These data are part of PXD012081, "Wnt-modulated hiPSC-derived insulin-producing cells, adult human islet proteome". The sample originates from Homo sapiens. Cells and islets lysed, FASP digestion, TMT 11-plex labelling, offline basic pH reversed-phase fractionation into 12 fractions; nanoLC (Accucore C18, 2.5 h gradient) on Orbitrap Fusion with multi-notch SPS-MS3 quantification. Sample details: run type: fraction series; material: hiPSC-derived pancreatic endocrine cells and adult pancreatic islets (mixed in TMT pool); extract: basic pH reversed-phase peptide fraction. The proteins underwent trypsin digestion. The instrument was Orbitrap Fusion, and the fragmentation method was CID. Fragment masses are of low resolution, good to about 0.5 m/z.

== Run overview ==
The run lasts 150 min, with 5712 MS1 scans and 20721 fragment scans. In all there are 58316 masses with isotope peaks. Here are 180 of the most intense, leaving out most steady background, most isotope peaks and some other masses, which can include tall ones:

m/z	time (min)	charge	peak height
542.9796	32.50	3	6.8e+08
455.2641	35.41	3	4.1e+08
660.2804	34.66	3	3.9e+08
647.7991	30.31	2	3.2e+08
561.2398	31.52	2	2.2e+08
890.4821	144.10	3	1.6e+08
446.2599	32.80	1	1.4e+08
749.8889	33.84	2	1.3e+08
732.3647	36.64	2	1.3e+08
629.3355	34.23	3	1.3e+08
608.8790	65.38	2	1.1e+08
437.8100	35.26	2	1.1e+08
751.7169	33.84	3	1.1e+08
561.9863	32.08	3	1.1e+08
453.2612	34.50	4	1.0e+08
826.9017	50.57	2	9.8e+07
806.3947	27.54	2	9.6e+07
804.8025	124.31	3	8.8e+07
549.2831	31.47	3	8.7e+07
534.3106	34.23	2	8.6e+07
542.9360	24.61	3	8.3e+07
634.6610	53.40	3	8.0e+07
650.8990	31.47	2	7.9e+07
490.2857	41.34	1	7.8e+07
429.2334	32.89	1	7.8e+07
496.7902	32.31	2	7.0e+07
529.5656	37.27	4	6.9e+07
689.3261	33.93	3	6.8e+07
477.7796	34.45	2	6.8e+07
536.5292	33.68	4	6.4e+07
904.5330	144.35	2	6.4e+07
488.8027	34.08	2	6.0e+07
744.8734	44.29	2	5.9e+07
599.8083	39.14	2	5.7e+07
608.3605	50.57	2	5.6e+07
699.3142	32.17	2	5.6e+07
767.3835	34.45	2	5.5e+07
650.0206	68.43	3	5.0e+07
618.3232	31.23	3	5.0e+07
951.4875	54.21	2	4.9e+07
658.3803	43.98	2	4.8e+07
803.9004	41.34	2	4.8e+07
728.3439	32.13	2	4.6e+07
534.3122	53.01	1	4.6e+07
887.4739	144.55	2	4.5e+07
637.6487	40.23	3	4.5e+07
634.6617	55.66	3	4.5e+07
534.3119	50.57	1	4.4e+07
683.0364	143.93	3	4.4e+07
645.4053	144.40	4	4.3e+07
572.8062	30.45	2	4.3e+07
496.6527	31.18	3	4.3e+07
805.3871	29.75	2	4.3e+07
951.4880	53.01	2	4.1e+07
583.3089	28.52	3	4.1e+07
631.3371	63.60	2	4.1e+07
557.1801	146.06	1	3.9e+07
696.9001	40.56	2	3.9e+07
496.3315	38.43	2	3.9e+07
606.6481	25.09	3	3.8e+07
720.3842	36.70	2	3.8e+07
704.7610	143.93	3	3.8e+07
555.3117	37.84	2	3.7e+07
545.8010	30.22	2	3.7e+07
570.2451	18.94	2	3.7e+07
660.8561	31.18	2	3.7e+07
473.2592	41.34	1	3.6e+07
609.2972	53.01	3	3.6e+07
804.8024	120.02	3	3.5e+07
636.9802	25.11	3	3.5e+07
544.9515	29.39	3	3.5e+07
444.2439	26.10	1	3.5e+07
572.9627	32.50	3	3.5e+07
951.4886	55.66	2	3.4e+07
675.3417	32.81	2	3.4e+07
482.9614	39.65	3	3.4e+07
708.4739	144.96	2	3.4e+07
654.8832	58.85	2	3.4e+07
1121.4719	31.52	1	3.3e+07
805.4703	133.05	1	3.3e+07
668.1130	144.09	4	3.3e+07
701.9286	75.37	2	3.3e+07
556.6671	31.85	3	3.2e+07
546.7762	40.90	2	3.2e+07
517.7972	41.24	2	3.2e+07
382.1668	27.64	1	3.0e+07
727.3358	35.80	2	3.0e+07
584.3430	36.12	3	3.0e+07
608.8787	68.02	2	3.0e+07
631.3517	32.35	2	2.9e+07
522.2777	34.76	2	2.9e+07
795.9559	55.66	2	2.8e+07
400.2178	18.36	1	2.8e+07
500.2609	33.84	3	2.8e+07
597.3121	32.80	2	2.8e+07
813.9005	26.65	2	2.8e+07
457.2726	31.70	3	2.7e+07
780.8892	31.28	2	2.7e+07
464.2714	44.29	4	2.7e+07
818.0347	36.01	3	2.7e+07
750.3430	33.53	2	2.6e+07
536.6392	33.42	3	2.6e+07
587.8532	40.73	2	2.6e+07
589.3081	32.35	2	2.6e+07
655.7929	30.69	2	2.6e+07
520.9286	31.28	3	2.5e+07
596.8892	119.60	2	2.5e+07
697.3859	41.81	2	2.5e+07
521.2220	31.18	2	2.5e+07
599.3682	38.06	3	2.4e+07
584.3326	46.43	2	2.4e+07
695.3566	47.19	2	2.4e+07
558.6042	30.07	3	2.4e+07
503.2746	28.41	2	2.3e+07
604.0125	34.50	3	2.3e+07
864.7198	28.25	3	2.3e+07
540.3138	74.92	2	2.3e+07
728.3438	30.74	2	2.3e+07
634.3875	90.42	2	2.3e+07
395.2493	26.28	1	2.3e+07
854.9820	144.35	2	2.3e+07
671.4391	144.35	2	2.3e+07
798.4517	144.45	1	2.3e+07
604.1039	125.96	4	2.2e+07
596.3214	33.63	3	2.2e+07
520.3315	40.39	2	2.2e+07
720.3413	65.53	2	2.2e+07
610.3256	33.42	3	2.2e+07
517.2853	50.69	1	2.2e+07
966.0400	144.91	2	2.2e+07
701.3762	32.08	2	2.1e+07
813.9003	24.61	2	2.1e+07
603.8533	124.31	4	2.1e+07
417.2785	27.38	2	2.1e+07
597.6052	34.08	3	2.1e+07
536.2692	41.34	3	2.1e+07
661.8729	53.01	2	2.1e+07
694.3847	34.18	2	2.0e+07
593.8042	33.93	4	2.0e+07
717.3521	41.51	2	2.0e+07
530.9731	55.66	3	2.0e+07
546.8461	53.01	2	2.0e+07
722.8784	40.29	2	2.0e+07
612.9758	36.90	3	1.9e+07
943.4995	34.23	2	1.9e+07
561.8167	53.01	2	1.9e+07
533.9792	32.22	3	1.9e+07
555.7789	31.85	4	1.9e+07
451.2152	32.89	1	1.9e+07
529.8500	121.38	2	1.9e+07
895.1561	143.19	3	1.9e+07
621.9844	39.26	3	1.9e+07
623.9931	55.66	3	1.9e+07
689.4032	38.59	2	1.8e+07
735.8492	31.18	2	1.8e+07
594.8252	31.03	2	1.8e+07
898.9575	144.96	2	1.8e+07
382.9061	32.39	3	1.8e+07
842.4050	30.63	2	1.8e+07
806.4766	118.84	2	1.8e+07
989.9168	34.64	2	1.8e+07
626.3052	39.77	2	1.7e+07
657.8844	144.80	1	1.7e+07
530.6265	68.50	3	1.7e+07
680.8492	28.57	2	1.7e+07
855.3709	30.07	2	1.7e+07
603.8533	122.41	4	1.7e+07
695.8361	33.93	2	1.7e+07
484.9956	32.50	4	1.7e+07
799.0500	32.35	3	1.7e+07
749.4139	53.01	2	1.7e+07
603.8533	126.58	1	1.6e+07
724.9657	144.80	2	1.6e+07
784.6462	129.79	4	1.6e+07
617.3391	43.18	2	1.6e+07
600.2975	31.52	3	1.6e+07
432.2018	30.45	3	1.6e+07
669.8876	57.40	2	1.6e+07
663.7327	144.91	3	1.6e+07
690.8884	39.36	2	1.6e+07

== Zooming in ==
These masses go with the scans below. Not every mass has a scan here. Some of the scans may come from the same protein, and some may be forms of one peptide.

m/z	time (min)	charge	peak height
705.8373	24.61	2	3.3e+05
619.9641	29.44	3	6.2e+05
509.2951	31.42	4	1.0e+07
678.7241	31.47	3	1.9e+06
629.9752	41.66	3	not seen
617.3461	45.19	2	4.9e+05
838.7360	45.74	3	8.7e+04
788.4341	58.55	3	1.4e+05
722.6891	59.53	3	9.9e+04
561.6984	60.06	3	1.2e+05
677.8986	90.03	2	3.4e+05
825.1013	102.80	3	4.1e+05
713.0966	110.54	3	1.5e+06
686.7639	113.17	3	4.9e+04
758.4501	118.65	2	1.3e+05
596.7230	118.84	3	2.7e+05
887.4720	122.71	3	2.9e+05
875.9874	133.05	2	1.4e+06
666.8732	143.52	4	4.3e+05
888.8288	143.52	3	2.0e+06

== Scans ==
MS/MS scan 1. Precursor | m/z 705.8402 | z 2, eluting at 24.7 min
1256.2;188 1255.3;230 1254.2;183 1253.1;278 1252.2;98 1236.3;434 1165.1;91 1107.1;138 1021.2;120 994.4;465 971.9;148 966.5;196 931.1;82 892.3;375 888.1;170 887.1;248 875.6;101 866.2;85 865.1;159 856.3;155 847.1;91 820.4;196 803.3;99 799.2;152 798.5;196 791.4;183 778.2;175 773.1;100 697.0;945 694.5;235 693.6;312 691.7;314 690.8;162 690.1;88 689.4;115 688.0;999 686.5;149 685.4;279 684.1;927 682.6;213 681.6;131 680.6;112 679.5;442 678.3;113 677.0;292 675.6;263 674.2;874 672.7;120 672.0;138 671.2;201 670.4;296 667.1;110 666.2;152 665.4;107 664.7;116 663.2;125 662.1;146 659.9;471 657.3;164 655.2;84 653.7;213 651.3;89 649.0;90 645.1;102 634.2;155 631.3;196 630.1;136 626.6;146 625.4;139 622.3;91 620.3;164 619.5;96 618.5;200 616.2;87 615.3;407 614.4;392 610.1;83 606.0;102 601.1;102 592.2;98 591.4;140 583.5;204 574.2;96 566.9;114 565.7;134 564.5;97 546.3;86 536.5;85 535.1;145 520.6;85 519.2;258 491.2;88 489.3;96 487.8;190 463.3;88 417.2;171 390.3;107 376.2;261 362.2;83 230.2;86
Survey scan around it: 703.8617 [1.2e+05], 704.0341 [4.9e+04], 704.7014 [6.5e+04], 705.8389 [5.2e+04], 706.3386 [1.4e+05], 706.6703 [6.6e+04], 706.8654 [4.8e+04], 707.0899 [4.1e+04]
Fragment matches: y3 +LER (417.2); y4 +E (546.3); y7 +SAS (791.4); y8 +T (892.3); b1 +[+229.1629]-C[+57.0215] (390.3); b2 +E (519.2); b3 +T (620.3); b5 +SA (778.2); b7 +SE (994.4); b9 +LE (1236.3); a1 (362.2); a2 (491.2); parent-H2O++ (697.0)
Shortlist: {"[+229.1629]-C[+57.0215]ETSASELER": "99%"}

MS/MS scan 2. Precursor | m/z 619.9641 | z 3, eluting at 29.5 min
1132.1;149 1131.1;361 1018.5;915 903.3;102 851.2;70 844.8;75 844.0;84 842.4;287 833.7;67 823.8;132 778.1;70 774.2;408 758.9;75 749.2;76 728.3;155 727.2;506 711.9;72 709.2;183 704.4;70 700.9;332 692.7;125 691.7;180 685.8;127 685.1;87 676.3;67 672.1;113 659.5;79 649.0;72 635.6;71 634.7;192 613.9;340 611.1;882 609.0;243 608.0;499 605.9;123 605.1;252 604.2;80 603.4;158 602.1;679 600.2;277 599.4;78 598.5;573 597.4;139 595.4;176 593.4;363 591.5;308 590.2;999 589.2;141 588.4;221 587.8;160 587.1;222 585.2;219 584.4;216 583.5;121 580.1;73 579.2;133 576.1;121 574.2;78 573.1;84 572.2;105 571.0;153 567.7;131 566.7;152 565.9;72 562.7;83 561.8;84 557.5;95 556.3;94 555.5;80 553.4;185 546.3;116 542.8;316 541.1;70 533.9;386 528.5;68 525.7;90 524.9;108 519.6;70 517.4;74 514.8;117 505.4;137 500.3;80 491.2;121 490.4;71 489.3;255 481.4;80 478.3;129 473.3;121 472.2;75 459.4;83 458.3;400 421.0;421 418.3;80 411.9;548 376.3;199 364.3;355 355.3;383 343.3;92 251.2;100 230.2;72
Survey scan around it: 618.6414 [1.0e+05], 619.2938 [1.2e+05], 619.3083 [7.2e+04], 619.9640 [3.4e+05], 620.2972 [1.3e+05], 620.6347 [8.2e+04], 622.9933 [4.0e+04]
Fragment matches: y3 +NER (418.3); y4 +A (489.3); y5 +T (590.2); y6 +H (727.2); y6++ (364.3); y7++ +I (421.0); y8++ +D (478.3); y9++ +E (542.8); y10++ +D (600.2); y12++ +SN (700.9); b1 +[+229.1629]-L (343.3); b2 +N[+0.9840] (458.3); b4 +SN (659.5); b5 +D (774.2); b6 +E (903.3); b7 +D (1018.5); b9++ +IH (634.7); b12++ +TAN (778.1); b13++ +E (842.4); y4-NH3 (472.2); b10-H2O++ (676.3); b11-H2O++ (711.9); a3 (517.4); parent-H2O+++ (613.9); b2 M+1 (459.4); y4 M+1 (490.4); y6 M+1 (728.3)
Shortlist: {"[+229.1629]-LN[+0.9840]SNDEDIHTANER": "95%"}

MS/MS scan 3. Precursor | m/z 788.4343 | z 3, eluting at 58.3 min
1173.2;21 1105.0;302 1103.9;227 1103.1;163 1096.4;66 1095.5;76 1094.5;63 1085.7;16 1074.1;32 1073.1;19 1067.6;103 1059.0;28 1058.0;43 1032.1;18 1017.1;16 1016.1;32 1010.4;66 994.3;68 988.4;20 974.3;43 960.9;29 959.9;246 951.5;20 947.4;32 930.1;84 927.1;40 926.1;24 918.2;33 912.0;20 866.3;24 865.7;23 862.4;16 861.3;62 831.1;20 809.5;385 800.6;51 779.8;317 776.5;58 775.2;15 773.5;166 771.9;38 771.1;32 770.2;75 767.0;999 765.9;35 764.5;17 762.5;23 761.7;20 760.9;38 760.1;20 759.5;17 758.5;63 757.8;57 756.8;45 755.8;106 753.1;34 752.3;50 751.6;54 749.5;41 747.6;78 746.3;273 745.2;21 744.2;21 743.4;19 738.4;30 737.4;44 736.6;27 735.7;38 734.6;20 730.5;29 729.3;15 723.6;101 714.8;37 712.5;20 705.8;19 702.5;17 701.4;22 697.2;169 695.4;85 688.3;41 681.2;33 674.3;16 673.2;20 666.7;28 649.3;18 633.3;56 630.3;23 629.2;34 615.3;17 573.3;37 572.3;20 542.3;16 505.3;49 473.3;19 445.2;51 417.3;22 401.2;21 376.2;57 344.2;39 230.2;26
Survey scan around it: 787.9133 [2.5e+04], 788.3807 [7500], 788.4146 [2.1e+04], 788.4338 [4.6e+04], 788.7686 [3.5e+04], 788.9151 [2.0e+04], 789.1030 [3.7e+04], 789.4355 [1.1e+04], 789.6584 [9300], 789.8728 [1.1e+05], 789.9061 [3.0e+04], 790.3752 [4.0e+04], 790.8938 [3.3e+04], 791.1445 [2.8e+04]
Fragment matches: y1 +K[+229.1629] (376.2); y2 +E (505.3); y3 +Q (633.3); y4 +I (746.3); y8++ (723.6); y12++ (959.9); b1 +[+229.1629]-N (344.2); b2 +T (445.2); b8++ (695.4); b10++ +LD (809.5); b12++ +IQ (930.1); a2 (417.3)
Shortlist: {"[+229.1629]-NTPC[+57.0215]SENK[+229.1629]LDIQEK[+229.1629]": "99%"}

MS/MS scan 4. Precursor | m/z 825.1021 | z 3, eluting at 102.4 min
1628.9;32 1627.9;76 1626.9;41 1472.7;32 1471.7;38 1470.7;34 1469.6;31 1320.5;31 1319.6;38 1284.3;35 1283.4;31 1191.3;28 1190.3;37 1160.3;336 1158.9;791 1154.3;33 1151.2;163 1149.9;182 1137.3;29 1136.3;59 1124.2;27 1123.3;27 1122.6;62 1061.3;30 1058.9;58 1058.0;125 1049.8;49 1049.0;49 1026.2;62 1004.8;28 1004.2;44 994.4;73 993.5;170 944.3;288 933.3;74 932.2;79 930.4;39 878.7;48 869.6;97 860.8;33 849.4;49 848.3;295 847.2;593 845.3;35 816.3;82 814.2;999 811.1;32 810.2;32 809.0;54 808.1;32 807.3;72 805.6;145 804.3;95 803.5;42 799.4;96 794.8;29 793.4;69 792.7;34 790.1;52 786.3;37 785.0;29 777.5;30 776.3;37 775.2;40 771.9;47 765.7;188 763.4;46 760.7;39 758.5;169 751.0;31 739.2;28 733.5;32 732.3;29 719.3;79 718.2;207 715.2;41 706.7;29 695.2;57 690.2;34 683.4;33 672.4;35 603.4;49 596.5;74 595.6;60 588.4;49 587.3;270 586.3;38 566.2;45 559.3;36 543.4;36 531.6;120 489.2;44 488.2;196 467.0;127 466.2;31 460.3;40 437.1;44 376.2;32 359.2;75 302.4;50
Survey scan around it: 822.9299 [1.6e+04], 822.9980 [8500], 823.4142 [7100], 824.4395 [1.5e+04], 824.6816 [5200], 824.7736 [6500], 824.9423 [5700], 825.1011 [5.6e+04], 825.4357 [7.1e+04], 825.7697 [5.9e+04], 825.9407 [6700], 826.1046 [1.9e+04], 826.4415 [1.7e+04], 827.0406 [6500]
Fragment matches: y3 +AK[+229.1629]R (603.4); y4 +E (732.3); y5 +L (845.3); y6++ +S (467.0); y7++ +E (531.6); y9 +EE (1319.6); y11++ +PL (765.7); y12 +P (1626.9); y12++ (814.2); y15++ +VME (993.5); y16++ +E (1058.0); b1 +[+229.1629]-E (359.2); b2 +E (488.2); b3 +V (587.3); b4 +M (718.2); b5 +E (847.2); b6 +P (944.3); b9 +PLE (1283.4); b16++ (1149.9); y13-H2O++ (869.6); b2 M+1 (489.2); b3 M+1 (588.4); b4 M+1 (719.3); b5 M+1 (848.3); y9 M+1 (1320.5)
Shortlist: {"[+229.1629]-EEVMEPPLEEESLEAK[+229.1629]R": "99%"}

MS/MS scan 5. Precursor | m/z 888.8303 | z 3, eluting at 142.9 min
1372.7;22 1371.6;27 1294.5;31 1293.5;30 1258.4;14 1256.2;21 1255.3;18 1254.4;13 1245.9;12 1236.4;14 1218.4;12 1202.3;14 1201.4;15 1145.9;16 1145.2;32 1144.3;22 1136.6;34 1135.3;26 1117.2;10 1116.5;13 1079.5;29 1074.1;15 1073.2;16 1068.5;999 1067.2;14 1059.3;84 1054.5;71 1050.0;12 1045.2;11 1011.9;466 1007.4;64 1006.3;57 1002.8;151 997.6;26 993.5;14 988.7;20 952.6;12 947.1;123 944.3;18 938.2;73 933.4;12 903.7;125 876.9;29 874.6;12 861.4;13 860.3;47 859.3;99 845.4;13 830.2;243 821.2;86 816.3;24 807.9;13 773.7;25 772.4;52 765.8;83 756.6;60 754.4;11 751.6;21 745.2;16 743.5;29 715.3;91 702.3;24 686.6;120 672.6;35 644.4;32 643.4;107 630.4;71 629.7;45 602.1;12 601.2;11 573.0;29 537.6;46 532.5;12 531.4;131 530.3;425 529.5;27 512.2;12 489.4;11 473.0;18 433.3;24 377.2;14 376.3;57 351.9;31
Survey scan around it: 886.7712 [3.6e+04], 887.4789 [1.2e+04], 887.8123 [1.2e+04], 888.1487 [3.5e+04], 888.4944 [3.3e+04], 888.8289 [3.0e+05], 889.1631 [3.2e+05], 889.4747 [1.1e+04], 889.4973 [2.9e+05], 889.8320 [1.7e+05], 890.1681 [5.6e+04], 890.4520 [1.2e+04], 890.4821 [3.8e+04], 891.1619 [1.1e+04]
Fragment matches: y1 +K[+229.1629] (376.3); y2 +G (433.3); y3 +P (530.3); y4 +L (643.4); y5 +E (772.4); y6 +S (859.3); y10 (1293.5); b2 +[+229.1629]-K[+229.1629]D (702.3); b2++ (351.9); b6++ (573.0); b9 +GGL (1371.6); b9++ (686.6); b10++ +G (715.3); b11++ +T (765.8); b12++ +E (830.2); b13++ +F (903.7); b14++ +S (947.1); b15++ +E (1011.9); b16++ +L (1068.5); b18++ +PG (1145.2); b16-H2O++ (1059.3); y1 M+1 (377.2); y3 M+1 (531.4); y4 M+1 (644.4); y6 M+1 (860.3); b9 M+1 (1372.7)
Shortlist: {"[+229.1629]-K[+229.1629]DLEEAGGLGTEFSELPGK[+229.1629]": "99%"}

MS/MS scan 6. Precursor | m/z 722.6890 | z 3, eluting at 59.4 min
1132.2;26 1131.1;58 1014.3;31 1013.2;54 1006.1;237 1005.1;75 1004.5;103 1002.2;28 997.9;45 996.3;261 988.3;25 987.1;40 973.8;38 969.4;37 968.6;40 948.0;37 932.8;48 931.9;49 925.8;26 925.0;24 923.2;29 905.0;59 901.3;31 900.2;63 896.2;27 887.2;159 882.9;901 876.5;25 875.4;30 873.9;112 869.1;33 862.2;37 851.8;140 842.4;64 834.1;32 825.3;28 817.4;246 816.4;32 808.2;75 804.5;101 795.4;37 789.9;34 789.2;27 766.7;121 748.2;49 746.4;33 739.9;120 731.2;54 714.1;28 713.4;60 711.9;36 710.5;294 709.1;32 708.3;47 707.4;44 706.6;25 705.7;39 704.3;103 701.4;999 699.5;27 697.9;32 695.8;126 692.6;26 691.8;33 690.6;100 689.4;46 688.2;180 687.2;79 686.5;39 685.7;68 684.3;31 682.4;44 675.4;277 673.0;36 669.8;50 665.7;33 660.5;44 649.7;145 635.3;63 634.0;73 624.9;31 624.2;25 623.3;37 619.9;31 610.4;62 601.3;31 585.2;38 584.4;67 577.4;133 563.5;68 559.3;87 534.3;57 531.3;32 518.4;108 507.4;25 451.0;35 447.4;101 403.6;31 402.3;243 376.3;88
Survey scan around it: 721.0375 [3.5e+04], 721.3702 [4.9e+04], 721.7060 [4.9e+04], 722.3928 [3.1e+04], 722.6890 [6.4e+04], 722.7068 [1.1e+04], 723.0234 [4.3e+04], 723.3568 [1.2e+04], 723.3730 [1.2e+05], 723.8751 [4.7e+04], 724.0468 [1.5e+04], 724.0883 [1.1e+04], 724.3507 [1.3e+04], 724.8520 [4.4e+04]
Fragment matches: y13++ (739.9); y14++ +E (804.5); b3 +[+229.1629]-SLE (559.3); b4 +E (688.2); b5 +E (817.4); b8++ +GQE[+21.9819] (577.4); b14++ (882.9); b16++ +VQ (996.3); b14-H2O++ (873.9); y6 or y12++ (675.4); b4 M+1 (689.4)
Shortlist: {"[+229.1629]-SLEEEGQELPQSADVQR and a sodium ion in place of a proton (+21.982 Da), position not fixed by the fragments": "90%"}

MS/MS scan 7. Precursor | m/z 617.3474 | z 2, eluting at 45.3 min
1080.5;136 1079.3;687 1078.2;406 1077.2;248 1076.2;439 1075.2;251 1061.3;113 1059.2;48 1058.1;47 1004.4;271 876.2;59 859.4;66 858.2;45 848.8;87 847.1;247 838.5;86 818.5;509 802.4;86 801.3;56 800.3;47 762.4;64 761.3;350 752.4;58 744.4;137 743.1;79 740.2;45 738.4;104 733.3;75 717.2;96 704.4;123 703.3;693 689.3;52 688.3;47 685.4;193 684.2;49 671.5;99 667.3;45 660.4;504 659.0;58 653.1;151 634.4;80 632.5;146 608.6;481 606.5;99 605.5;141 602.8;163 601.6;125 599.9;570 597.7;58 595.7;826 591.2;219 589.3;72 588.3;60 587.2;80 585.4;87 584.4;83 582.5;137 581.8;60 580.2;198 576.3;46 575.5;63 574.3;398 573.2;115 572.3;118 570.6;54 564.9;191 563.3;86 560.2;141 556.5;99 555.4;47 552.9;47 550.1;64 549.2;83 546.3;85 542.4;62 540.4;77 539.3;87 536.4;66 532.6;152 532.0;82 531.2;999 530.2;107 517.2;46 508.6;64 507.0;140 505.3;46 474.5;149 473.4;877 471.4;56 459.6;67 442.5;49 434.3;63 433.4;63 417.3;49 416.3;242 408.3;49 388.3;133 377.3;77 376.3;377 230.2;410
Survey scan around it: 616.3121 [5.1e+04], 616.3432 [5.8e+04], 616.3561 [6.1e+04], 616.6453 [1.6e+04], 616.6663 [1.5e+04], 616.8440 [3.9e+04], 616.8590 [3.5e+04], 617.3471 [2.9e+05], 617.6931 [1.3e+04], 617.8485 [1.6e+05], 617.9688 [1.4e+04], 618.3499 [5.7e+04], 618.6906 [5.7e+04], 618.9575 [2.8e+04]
Fragment matches: y5 (632.5); y7 +DA (818.5); b1 +[+229.1629]-W (416.3); b5 (859.4); y7-NH3 (801.3); b3-H2O (584.4); a1 (388.3); a3 (574.3); y4 or b2 (531.2); b4-H2O or y6-H2O (685.4); y6 or b4 (703.3); parent-H2O++ (608.6); b1 M+1 (417.3)
Shortlist: {"[+229.1629]-WDATRSLR": "50%"}

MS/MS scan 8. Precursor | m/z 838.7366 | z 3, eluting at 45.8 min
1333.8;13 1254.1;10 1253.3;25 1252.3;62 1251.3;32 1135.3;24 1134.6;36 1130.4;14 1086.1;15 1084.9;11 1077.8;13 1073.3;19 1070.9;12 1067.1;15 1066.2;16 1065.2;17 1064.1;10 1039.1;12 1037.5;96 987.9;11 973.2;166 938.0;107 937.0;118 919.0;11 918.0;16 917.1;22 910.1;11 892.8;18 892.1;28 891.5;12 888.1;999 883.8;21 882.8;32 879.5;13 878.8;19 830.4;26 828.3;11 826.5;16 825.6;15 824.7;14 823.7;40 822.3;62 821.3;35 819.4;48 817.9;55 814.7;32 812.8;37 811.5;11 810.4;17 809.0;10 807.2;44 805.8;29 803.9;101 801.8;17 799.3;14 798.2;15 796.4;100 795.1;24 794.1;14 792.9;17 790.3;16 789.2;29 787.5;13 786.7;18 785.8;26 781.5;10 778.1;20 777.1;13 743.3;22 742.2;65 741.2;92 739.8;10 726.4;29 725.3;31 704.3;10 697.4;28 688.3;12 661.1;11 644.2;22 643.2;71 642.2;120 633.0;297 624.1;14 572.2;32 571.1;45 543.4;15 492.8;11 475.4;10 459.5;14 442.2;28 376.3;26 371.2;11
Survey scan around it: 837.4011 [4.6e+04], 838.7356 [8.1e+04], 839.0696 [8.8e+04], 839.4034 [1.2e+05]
Fragment matches: y1 +K[+229.1629] (376.3); y10++ (725.3); y11++ +R (803.9); y14++ +VPA (937.0); b5 (442.2); b6 +E (571.1); b7 +A (642.2); b8 +V (741.2); y16++ or a11 (1037.5)
Shortlist: {"[+42.0106]-AAADAEAVPARGEPQQDC[+57.0215]C[+57.0215]VK[+229.1629]": "99%"}

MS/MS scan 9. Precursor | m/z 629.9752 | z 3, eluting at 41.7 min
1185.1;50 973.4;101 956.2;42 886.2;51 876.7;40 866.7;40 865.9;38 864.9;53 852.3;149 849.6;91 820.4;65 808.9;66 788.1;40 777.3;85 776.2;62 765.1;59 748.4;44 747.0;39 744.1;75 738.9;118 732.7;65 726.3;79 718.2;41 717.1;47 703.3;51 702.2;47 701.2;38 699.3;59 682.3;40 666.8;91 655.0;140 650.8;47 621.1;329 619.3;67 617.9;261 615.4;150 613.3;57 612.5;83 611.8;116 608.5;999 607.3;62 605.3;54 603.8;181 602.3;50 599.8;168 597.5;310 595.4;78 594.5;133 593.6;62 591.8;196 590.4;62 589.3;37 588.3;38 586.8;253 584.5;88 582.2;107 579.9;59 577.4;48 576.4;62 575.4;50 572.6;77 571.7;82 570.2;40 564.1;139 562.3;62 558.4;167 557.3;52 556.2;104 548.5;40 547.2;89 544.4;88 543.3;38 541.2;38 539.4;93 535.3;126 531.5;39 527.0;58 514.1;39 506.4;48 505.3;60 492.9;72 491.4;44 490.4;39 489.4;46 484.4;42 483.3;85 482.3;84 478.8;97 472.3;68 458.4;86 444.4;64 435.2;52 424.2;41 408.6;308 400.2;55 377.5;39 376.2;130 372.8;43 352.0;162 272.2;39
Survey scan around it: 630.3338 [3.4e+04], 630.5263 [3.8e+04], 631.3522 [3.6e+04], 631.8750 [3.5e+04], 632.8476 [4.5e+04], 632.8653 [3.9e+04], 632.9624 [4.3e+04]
Fragment matches: y2 +PR (272.2); y4 +FH (556.2); y6 +AV (726.3); y8 +SC[+57.0215] (973.4); b2 +[+229.1629]-GH (424.2); b4 +YN[+0.9840] (702.2); b5++ +N (408.6); b6++ +V (458.4); b8++ +SC[+57.0215] (582.2); b10++ +AV (666.8); b9-H2O++ (608.5)
Shortlist: {"[+229.1629]-GHYN[+0.9840]NVSC[+57.0215]AVFHPR": "80%", "[+229.1629]-GHYNN[+0.9840]VSC[+57.0215]AVFHPR": "5%"}
These differ only in where the modification sits.

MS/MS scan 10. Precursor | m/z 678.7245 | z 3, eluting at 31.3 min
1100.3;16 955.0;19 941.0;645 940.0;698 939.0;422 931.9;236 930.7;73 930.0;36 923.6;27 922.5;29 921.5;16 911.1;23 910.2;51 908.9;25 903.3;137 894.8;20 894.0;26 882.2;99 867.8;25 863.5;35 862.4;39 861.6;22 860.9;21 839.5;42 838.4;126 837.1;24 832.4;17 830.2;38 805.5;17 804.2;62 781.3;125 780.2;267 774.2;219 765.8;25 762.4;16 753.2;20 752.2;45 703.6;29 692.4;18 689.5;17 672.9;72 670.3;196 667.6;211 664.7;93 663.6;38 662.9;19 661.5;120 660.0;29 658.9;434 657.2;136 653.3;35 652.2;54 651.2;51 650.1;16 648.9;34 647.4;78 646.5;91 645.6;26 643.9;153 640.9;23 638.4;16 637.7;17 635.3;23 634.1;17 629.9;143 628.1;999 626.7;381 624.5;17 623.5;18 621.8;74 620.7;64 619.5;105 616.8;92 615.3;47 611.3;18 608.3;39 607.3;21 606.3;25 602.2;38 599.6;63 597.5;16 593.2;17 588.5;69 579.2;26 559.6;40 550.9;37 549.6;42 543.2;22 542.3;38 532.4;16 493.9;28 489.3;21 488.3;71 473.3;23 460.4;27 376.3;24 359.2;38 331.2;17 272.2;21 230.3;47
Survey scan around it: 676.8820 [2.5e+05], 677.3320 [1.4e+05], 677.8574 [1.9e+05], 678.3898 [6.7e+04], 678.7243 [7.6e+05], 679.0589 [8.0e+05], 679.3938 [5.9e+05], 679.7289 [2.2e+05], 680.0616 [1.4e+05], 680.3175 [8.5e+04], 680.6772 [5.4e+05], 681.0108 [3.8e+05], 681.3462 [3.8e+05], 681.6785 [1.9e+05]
Fragment matches: y2 +PR (272.2); y5++ +NK[+229.1629]K[+229.1629] (550.9); y6++ +P (599.6); y7++ +G (628.1); y9++ +YE (774.2); y10++ +E (838.4); b1 +[+229.1629]-E (359.2); b2 +E (488.3); b3 +Y (651.2); b4 +E (780.2); b8++ (703.6); b9++ +K[+229.1629] (882.2); b10++ +P (930.7); b2 M+1 (489.3); b4 M+1 (781.3)
Shortlist: {"[+229.1629]-EEYEGPNK[+229.1629]K[+229.1629]PR": "99%"}

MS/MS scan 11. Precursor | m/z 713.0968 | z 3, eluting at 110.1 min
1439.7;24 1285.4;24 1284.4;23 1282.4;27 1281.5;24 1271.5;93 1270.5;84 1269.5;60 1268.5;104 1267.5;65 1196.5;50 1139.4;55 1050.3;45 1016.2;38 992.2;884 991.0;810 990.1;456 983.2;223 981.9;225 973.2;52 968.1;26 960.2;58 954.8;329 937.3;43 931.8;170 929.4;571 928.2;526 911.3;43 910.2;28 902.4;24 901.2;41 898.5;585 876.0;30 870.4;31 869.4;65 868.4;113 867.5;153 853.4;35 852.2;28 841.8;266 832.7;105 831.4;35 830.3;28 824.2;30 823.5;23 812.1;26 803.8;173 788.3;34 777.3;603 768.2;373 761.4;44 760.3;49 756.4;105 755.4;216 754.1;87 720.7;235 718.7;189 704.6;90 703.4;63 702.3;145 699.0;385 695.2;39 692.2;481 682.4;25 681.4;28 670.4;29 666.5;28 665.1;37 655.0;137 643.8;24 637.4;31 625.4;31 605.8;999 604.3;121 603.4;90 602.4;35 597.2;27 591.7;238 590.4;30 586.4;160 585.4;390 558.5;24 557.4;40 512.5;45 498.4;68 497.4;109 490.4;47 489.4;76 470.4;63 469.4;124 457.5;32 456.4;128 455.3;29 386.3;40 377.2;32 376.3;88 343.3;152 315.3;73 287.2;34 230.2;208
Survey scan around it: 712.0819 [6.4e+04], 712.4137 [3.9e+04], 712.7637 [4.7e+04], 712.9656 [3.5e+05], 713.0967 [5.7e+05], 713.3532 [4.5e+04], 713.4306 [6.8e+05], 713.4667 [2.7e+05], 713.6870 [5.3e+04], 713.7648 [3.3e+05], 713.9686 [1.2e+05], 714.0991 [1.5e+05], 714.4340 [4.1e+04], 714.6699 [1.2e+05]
Fragment matches: y5 (603.4); y6 +V (702.3); y7 +E (831.4); y8 +P (928.2); y10++ +PK[+229.1629] (692.2); y11 +G (1439.7); y11++ (720.7); y12++ +L (777.3); y13++ +E (841.8); y14++ +L (898.5); b1 +[+229.1629]-L (343.3); b3 +LE (585.4); b5 +LG (755.4); b7++ +PK[+229.1629] (605.8); b9++ +PE (718.7); b10++ +V (768.2); b11++ +A (803.8); b12++ +Q (867.5); b13++ +Q (931.8); b14++ +T (981.9); a3 (557.4); b3 M+1 (586.4); y6 M+1 (703.4); b5 M+1 (756.4)
Shortlist: {"[+229.1629]-LLELGPK[+229.1629]PEVAQQTR": "99%"}

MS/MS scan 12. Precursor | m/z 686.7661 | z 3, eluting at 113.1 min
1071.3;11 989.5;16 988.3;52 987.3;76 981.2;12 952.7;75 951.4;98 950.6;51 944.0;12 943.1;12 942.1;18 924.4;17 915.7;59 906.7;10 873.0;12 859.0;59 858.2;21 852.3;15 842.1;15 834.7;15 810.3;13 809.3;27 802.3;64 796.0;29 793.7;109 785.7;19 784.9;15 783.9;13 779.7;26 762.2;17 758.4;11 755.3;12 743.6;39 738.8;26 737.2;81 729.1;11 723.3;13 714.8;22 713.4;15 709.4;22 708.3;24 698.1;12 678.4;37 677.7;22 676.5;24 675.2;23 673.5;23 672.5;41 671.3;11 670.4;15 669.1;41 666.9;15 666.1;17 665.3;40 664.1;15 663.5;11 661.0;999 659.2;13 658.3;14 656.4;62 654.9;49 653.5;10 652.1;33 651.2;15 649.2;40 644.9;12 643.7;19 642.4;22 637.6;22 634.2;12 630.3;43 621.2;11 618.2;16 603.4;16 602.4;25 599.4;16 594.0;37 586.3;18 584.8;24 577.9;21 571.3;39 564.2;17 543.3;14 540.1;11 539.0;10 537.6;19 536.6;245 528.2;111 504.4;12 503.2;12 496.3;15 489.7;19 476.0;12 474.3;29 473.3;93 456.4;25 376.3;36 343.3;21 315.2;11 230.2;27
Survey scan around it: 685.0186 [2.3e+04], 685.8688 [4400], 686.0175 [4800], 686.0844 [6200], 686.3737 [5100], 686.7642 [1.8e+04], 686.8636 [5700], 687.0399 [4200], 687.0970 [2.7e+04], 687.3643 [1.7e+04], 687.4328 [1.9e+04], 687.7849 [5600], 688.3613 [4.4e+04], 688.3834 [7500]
Fragment matches: y1 +K[+229.1629] (376.3); y2 +P (473.3); y5++ +QK[+229.1629]I (536.6); y6++ +D (594.0); b1 +[+229.1629]-L (343.3); b2 +L (456.4); b4 +SV (642.4); b5 +T (743.6); b9++ (737.2); b10++ +I (793.7); y2 M+1 (474.3)
Shortlist: {"[+229.1629]-LLSVTEDQK[+229.1629]IPK[+229.1629]": "99%"}

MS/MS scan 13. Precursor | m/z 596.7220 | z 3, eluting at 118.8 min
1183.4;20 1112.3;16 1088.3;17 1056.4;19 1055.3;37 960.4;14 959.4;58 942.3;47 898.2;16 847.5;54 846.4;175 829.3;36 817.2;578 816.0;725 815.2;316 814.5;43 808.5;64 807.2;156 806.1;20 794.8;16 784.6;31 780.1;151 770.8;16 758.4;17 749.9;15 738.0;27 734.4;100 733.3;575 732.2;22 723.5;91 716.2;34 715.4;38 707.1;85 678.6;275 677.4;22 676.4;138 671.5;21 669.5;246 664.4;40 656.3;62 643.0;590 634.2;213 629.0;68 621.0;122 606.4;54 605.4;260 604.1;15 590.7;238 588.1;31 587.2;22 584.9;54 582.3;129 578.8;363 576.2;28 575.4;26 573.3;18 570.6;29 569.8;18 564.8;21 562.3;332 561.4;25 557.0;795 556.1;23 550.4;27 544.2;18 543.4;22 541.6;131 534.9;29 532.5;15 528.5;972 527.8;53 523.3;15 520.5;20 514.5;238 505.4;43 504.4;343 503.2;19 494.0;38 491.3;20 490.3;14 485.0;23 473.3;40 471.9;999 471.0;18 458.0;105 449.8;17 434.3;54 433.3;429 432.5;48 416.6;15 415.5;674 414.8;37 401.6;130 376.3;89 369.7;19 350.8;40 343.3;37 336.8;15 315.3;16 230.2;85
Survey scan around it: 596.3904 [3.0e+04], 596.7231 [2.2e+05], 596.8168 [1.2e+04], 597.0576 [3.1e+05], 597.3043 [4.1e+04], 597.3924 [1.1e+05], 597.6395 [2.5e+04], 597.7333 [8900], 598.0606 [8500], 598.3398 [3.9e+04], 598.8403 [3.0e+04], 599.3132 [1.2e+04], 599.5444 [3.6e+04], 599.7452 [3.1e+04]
Fragment matches: y1 +K[+229.1629] (376.3); y2 +G (433.3); y3 +A (504.4); y4 +T (605.4); y5 +A (676.4); y6 +G (733.3); y7 +I (846.4); y10++ +K[+229.1629]EL (723.5); b1 +[+229.1629]-L (343.3); b2++ +K[+229.1629] (350.8); b3++ +E (415.5); b4++ +L (471.9); b5++ +I (528.5); b6++ +G (557.0); b8++ +AT (643.0); b9++ +A (678.6); b10++ +G (707.1); b9-H2O++ (669.5); parent-H2O+++ (590.7); y2 M+1 (434.3); y3 M+1 (505.4); y4 M+1 (606.4); y5 M+1 (677.4); y6 M+1 (734.4); y7 M+1 (847.5)
Shortlist: {"[+229.1629]-LK[+229.1629]ELIGATAGK[+229.1629]": "99%"}

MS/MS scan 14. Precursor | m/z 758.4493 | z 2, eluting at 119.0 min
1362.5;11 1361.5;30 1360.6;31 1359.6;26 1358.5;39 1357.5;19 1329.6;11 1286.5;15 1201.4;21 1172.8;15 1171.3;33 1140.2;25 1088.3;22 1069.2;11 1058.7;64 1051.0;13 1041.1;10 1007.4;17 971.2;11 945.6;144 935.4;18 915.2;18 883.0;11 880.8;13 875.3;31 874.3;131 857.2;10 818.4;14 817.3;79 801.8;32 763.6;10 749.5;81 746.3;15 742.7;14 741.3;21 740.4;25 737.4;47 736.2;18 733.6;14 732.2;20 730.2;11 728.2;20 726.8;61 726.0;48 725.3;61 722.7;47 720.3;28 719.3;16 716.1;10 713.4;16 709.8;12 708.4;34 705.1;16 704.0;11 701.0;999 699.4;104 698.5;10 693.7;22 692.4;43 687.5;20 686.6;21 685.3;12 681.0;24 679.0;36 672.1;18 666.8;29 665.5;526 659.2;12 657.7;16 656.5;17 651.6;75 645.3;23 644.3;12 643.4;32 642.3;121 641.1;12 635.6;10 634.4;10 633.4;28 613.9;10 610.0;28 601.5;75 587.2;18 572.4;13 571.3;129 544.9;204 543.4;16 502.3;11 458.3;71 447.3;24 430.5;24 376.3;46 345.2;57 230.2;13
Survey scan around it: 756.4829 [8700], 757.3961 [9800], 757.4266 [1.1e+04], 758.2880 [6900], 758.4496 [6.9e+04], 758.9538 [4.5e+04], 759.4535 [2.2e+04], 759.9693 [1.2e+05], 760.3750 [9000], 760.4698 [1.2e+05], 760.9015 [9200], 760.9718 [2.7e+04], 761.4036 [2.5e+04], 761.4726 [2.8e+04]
Fragment matches: y1 +K[+229.1629] (376.3); y2 +A (447.3); y3 +W (633.4); y4 +S (720.3); y6 +GP (874.3); y7 +A (945.6); y8 +L (1058.7); b1 +[+229.1629]-D (345.2); b2 +L (458.3); b3 +L (571.3); b4 +A (642.3); b5 +G (699.4); parent-H2O++ (749.5); b3 M+1 (572.4); y3 M+1 (634.4); b4 M+1 (643.4); y6 M+1 (875.3)
Shortlist: {"[+229.1629]-DLLAGPSWAK[+229.1629]": "99%"}

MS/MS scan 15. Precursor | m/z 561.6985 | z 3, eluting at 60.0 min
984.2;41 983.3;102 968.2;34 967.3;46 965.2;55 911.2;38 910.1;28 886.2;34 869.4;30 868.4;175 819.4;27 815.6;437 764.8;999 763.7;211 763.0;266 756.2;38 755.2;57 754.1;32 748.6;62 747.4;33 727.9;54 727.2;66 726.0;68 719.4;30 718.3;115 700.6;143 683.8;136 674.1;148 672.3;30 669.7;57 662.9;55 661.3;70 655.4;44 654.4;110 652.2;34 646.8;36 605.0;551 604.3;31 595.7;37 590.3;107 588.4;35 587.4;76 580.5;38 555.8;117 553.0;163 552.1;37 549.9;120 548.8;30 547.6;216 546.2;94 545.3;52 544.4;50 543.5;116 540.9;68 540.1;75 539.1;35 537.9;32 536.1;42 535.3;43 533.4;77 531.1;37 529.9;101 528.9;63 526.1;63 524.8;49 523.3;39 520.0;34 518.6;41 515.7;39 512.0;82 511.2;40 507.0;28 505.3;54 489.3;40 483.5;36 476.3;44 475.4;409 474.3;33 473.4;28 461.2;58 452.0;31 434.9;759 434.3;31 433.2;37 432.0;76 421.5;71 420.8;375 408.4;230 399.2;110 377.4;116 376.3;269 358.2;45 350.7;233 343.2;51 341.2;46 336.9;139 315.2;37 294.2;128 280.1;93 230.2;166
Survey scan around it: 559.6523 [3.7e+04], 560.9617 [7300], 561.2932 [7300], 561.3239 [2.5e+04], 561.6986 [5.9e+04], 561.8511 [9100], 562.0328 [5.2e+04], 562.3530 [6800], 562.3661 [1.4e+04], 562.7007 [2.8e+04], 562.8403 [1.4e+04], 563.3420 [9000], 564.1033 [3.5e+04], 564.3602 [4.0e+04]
Fragment matches: y1 +K[+229.1629] (376.3); y2 +V (475.4); y3 +D (590.3); y5 +GA (718.3); y6 +P (815.6); y6++ (408.4); b1 +[+229.1629]-K[+229.1629] (587.4); b1++ (294.2); b2 +L (700.6); b4++ +PA (434.9); b6++ +PG (512.0); b7++ +A (547.6); b8++ +D (605.0); b9++ +V (654.4); b2++ or y5-H2O++ (350.7); b3++ or y6-H2O++ (399.2); parent-H2O+++ (555.8); y2 M+1 (476.3); b1 M+1 (588.4); y5 M+1 (719.4)
Shortlist: {"[+229.1629]-K[+229.1629]LPAPGADVK[+229.1629]": "99%"}

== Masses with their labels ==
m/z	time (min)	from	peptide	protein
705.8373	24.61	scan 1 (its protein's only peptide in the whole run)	[+229.1629]-C[+57.0215]ETSASELER	SLC19A1 (rests on one peptide)
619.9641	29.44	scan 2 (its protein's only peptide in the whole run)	[+229.1629]-LN[+0.9840]SNDEDIHTANER	ASL (rests on one peptide)
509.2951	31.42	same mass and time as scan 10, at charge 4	[+229.1629]-EEYEGPNK[+229.1629]K[+229.1629]PR	SFPQ
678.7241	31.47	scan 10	[+229.1629]-EEYEGPNK[+229.1629]K[+229.1629]PR	SFPQ
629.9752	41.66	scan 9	[+229.1629]-GHYN[+0.9840]NVSC[+57.0215]AVFHPR (site uncertain)	COPA
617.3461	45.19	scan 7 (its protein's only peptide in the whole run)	[+229.1629]-WDATRSLR (uncertain)	SANBR, if the peptide is right (rests on one peptide)
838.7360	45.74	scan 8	[+42.0106]-AAADAEAVPARGEPQQDC[+57.0215]C[+57.0215]VK[+229.1629]	EHMT1
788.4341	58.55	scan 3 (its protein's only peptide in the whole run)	[+229.1629]-NTPC[+57.0215]SENK[+229.1629]LDIQEK[+229.1629]	DHX36 (rests on one peptide)
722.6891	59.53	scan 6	[+229.1629]-SLEEEGQELPQSADVQR + a sodium ion in place of a proton (+21.982 Da) (site open)	NES
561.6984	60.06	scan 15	[+229.1629]-K[+229.1629]LPAPGADVK[+229.1629]	EHMT1
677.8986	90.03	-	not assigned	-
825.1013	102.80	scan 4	[+229.1629]-EEVMEPPLEEESLEAK[+229.1629]R	NES
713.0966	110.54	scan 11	[+229.1629]-LLELGPK[+229.1629]PEVAQQTR	COPA
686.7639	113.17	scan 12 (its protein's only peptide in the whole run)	[+229.1629]-LLSVTEDQK[+229.1629]IPK[+229.1629]	FOCAD (rests on one peptide)
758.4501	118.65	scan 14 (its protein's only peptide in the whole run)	[+229.1629]-DLLAGPSWAK[+229.1629]	ANKZF1 (rests on one peptide)
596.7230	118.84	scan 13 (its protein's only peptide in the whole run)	[+229.1629]-LK[+229.1629]ELIGATAGK[+229.1629]	ASL (rests on one peptide)
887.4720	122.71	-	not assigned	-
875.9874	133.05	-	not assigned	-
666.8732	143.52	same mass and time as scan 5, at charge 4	[+229.1629]-K[+229.1629]DLEEAGGLGTEFSELPGK[+229.1629]	NES
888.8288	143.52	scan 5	[+229.1629]-K[+229.1629]DLEEAGGLGTEFSELPGK[+229.1629]	NES

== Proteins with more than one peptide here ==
- Scans 2 and 13: 2 peptides of Argininosuccinate lyase (ASL, P04424). These scans cover residues 81-94 and 96-106 of its 464 residues.
- Scans 4, 5 and 6: 3 peptides of Nestin (NES, P48681). These scans cover residues 934-950, 1117-1133 and 1142-1160 of its 1621 residues.
- Scans 8 and 15: 2 peptides of Histone-lysine N-methyltransferase EHMT1 (EHMT1, Q9H9B1). These scans cover residues 2-22 and 190-199 of its 1298 residues.
- Scans 9 and 11: 2 peptides of Coatomer subunit alpha (COPA, P53621). These scans cover residues 247-260 and 1128-1142 of its 1224 residues.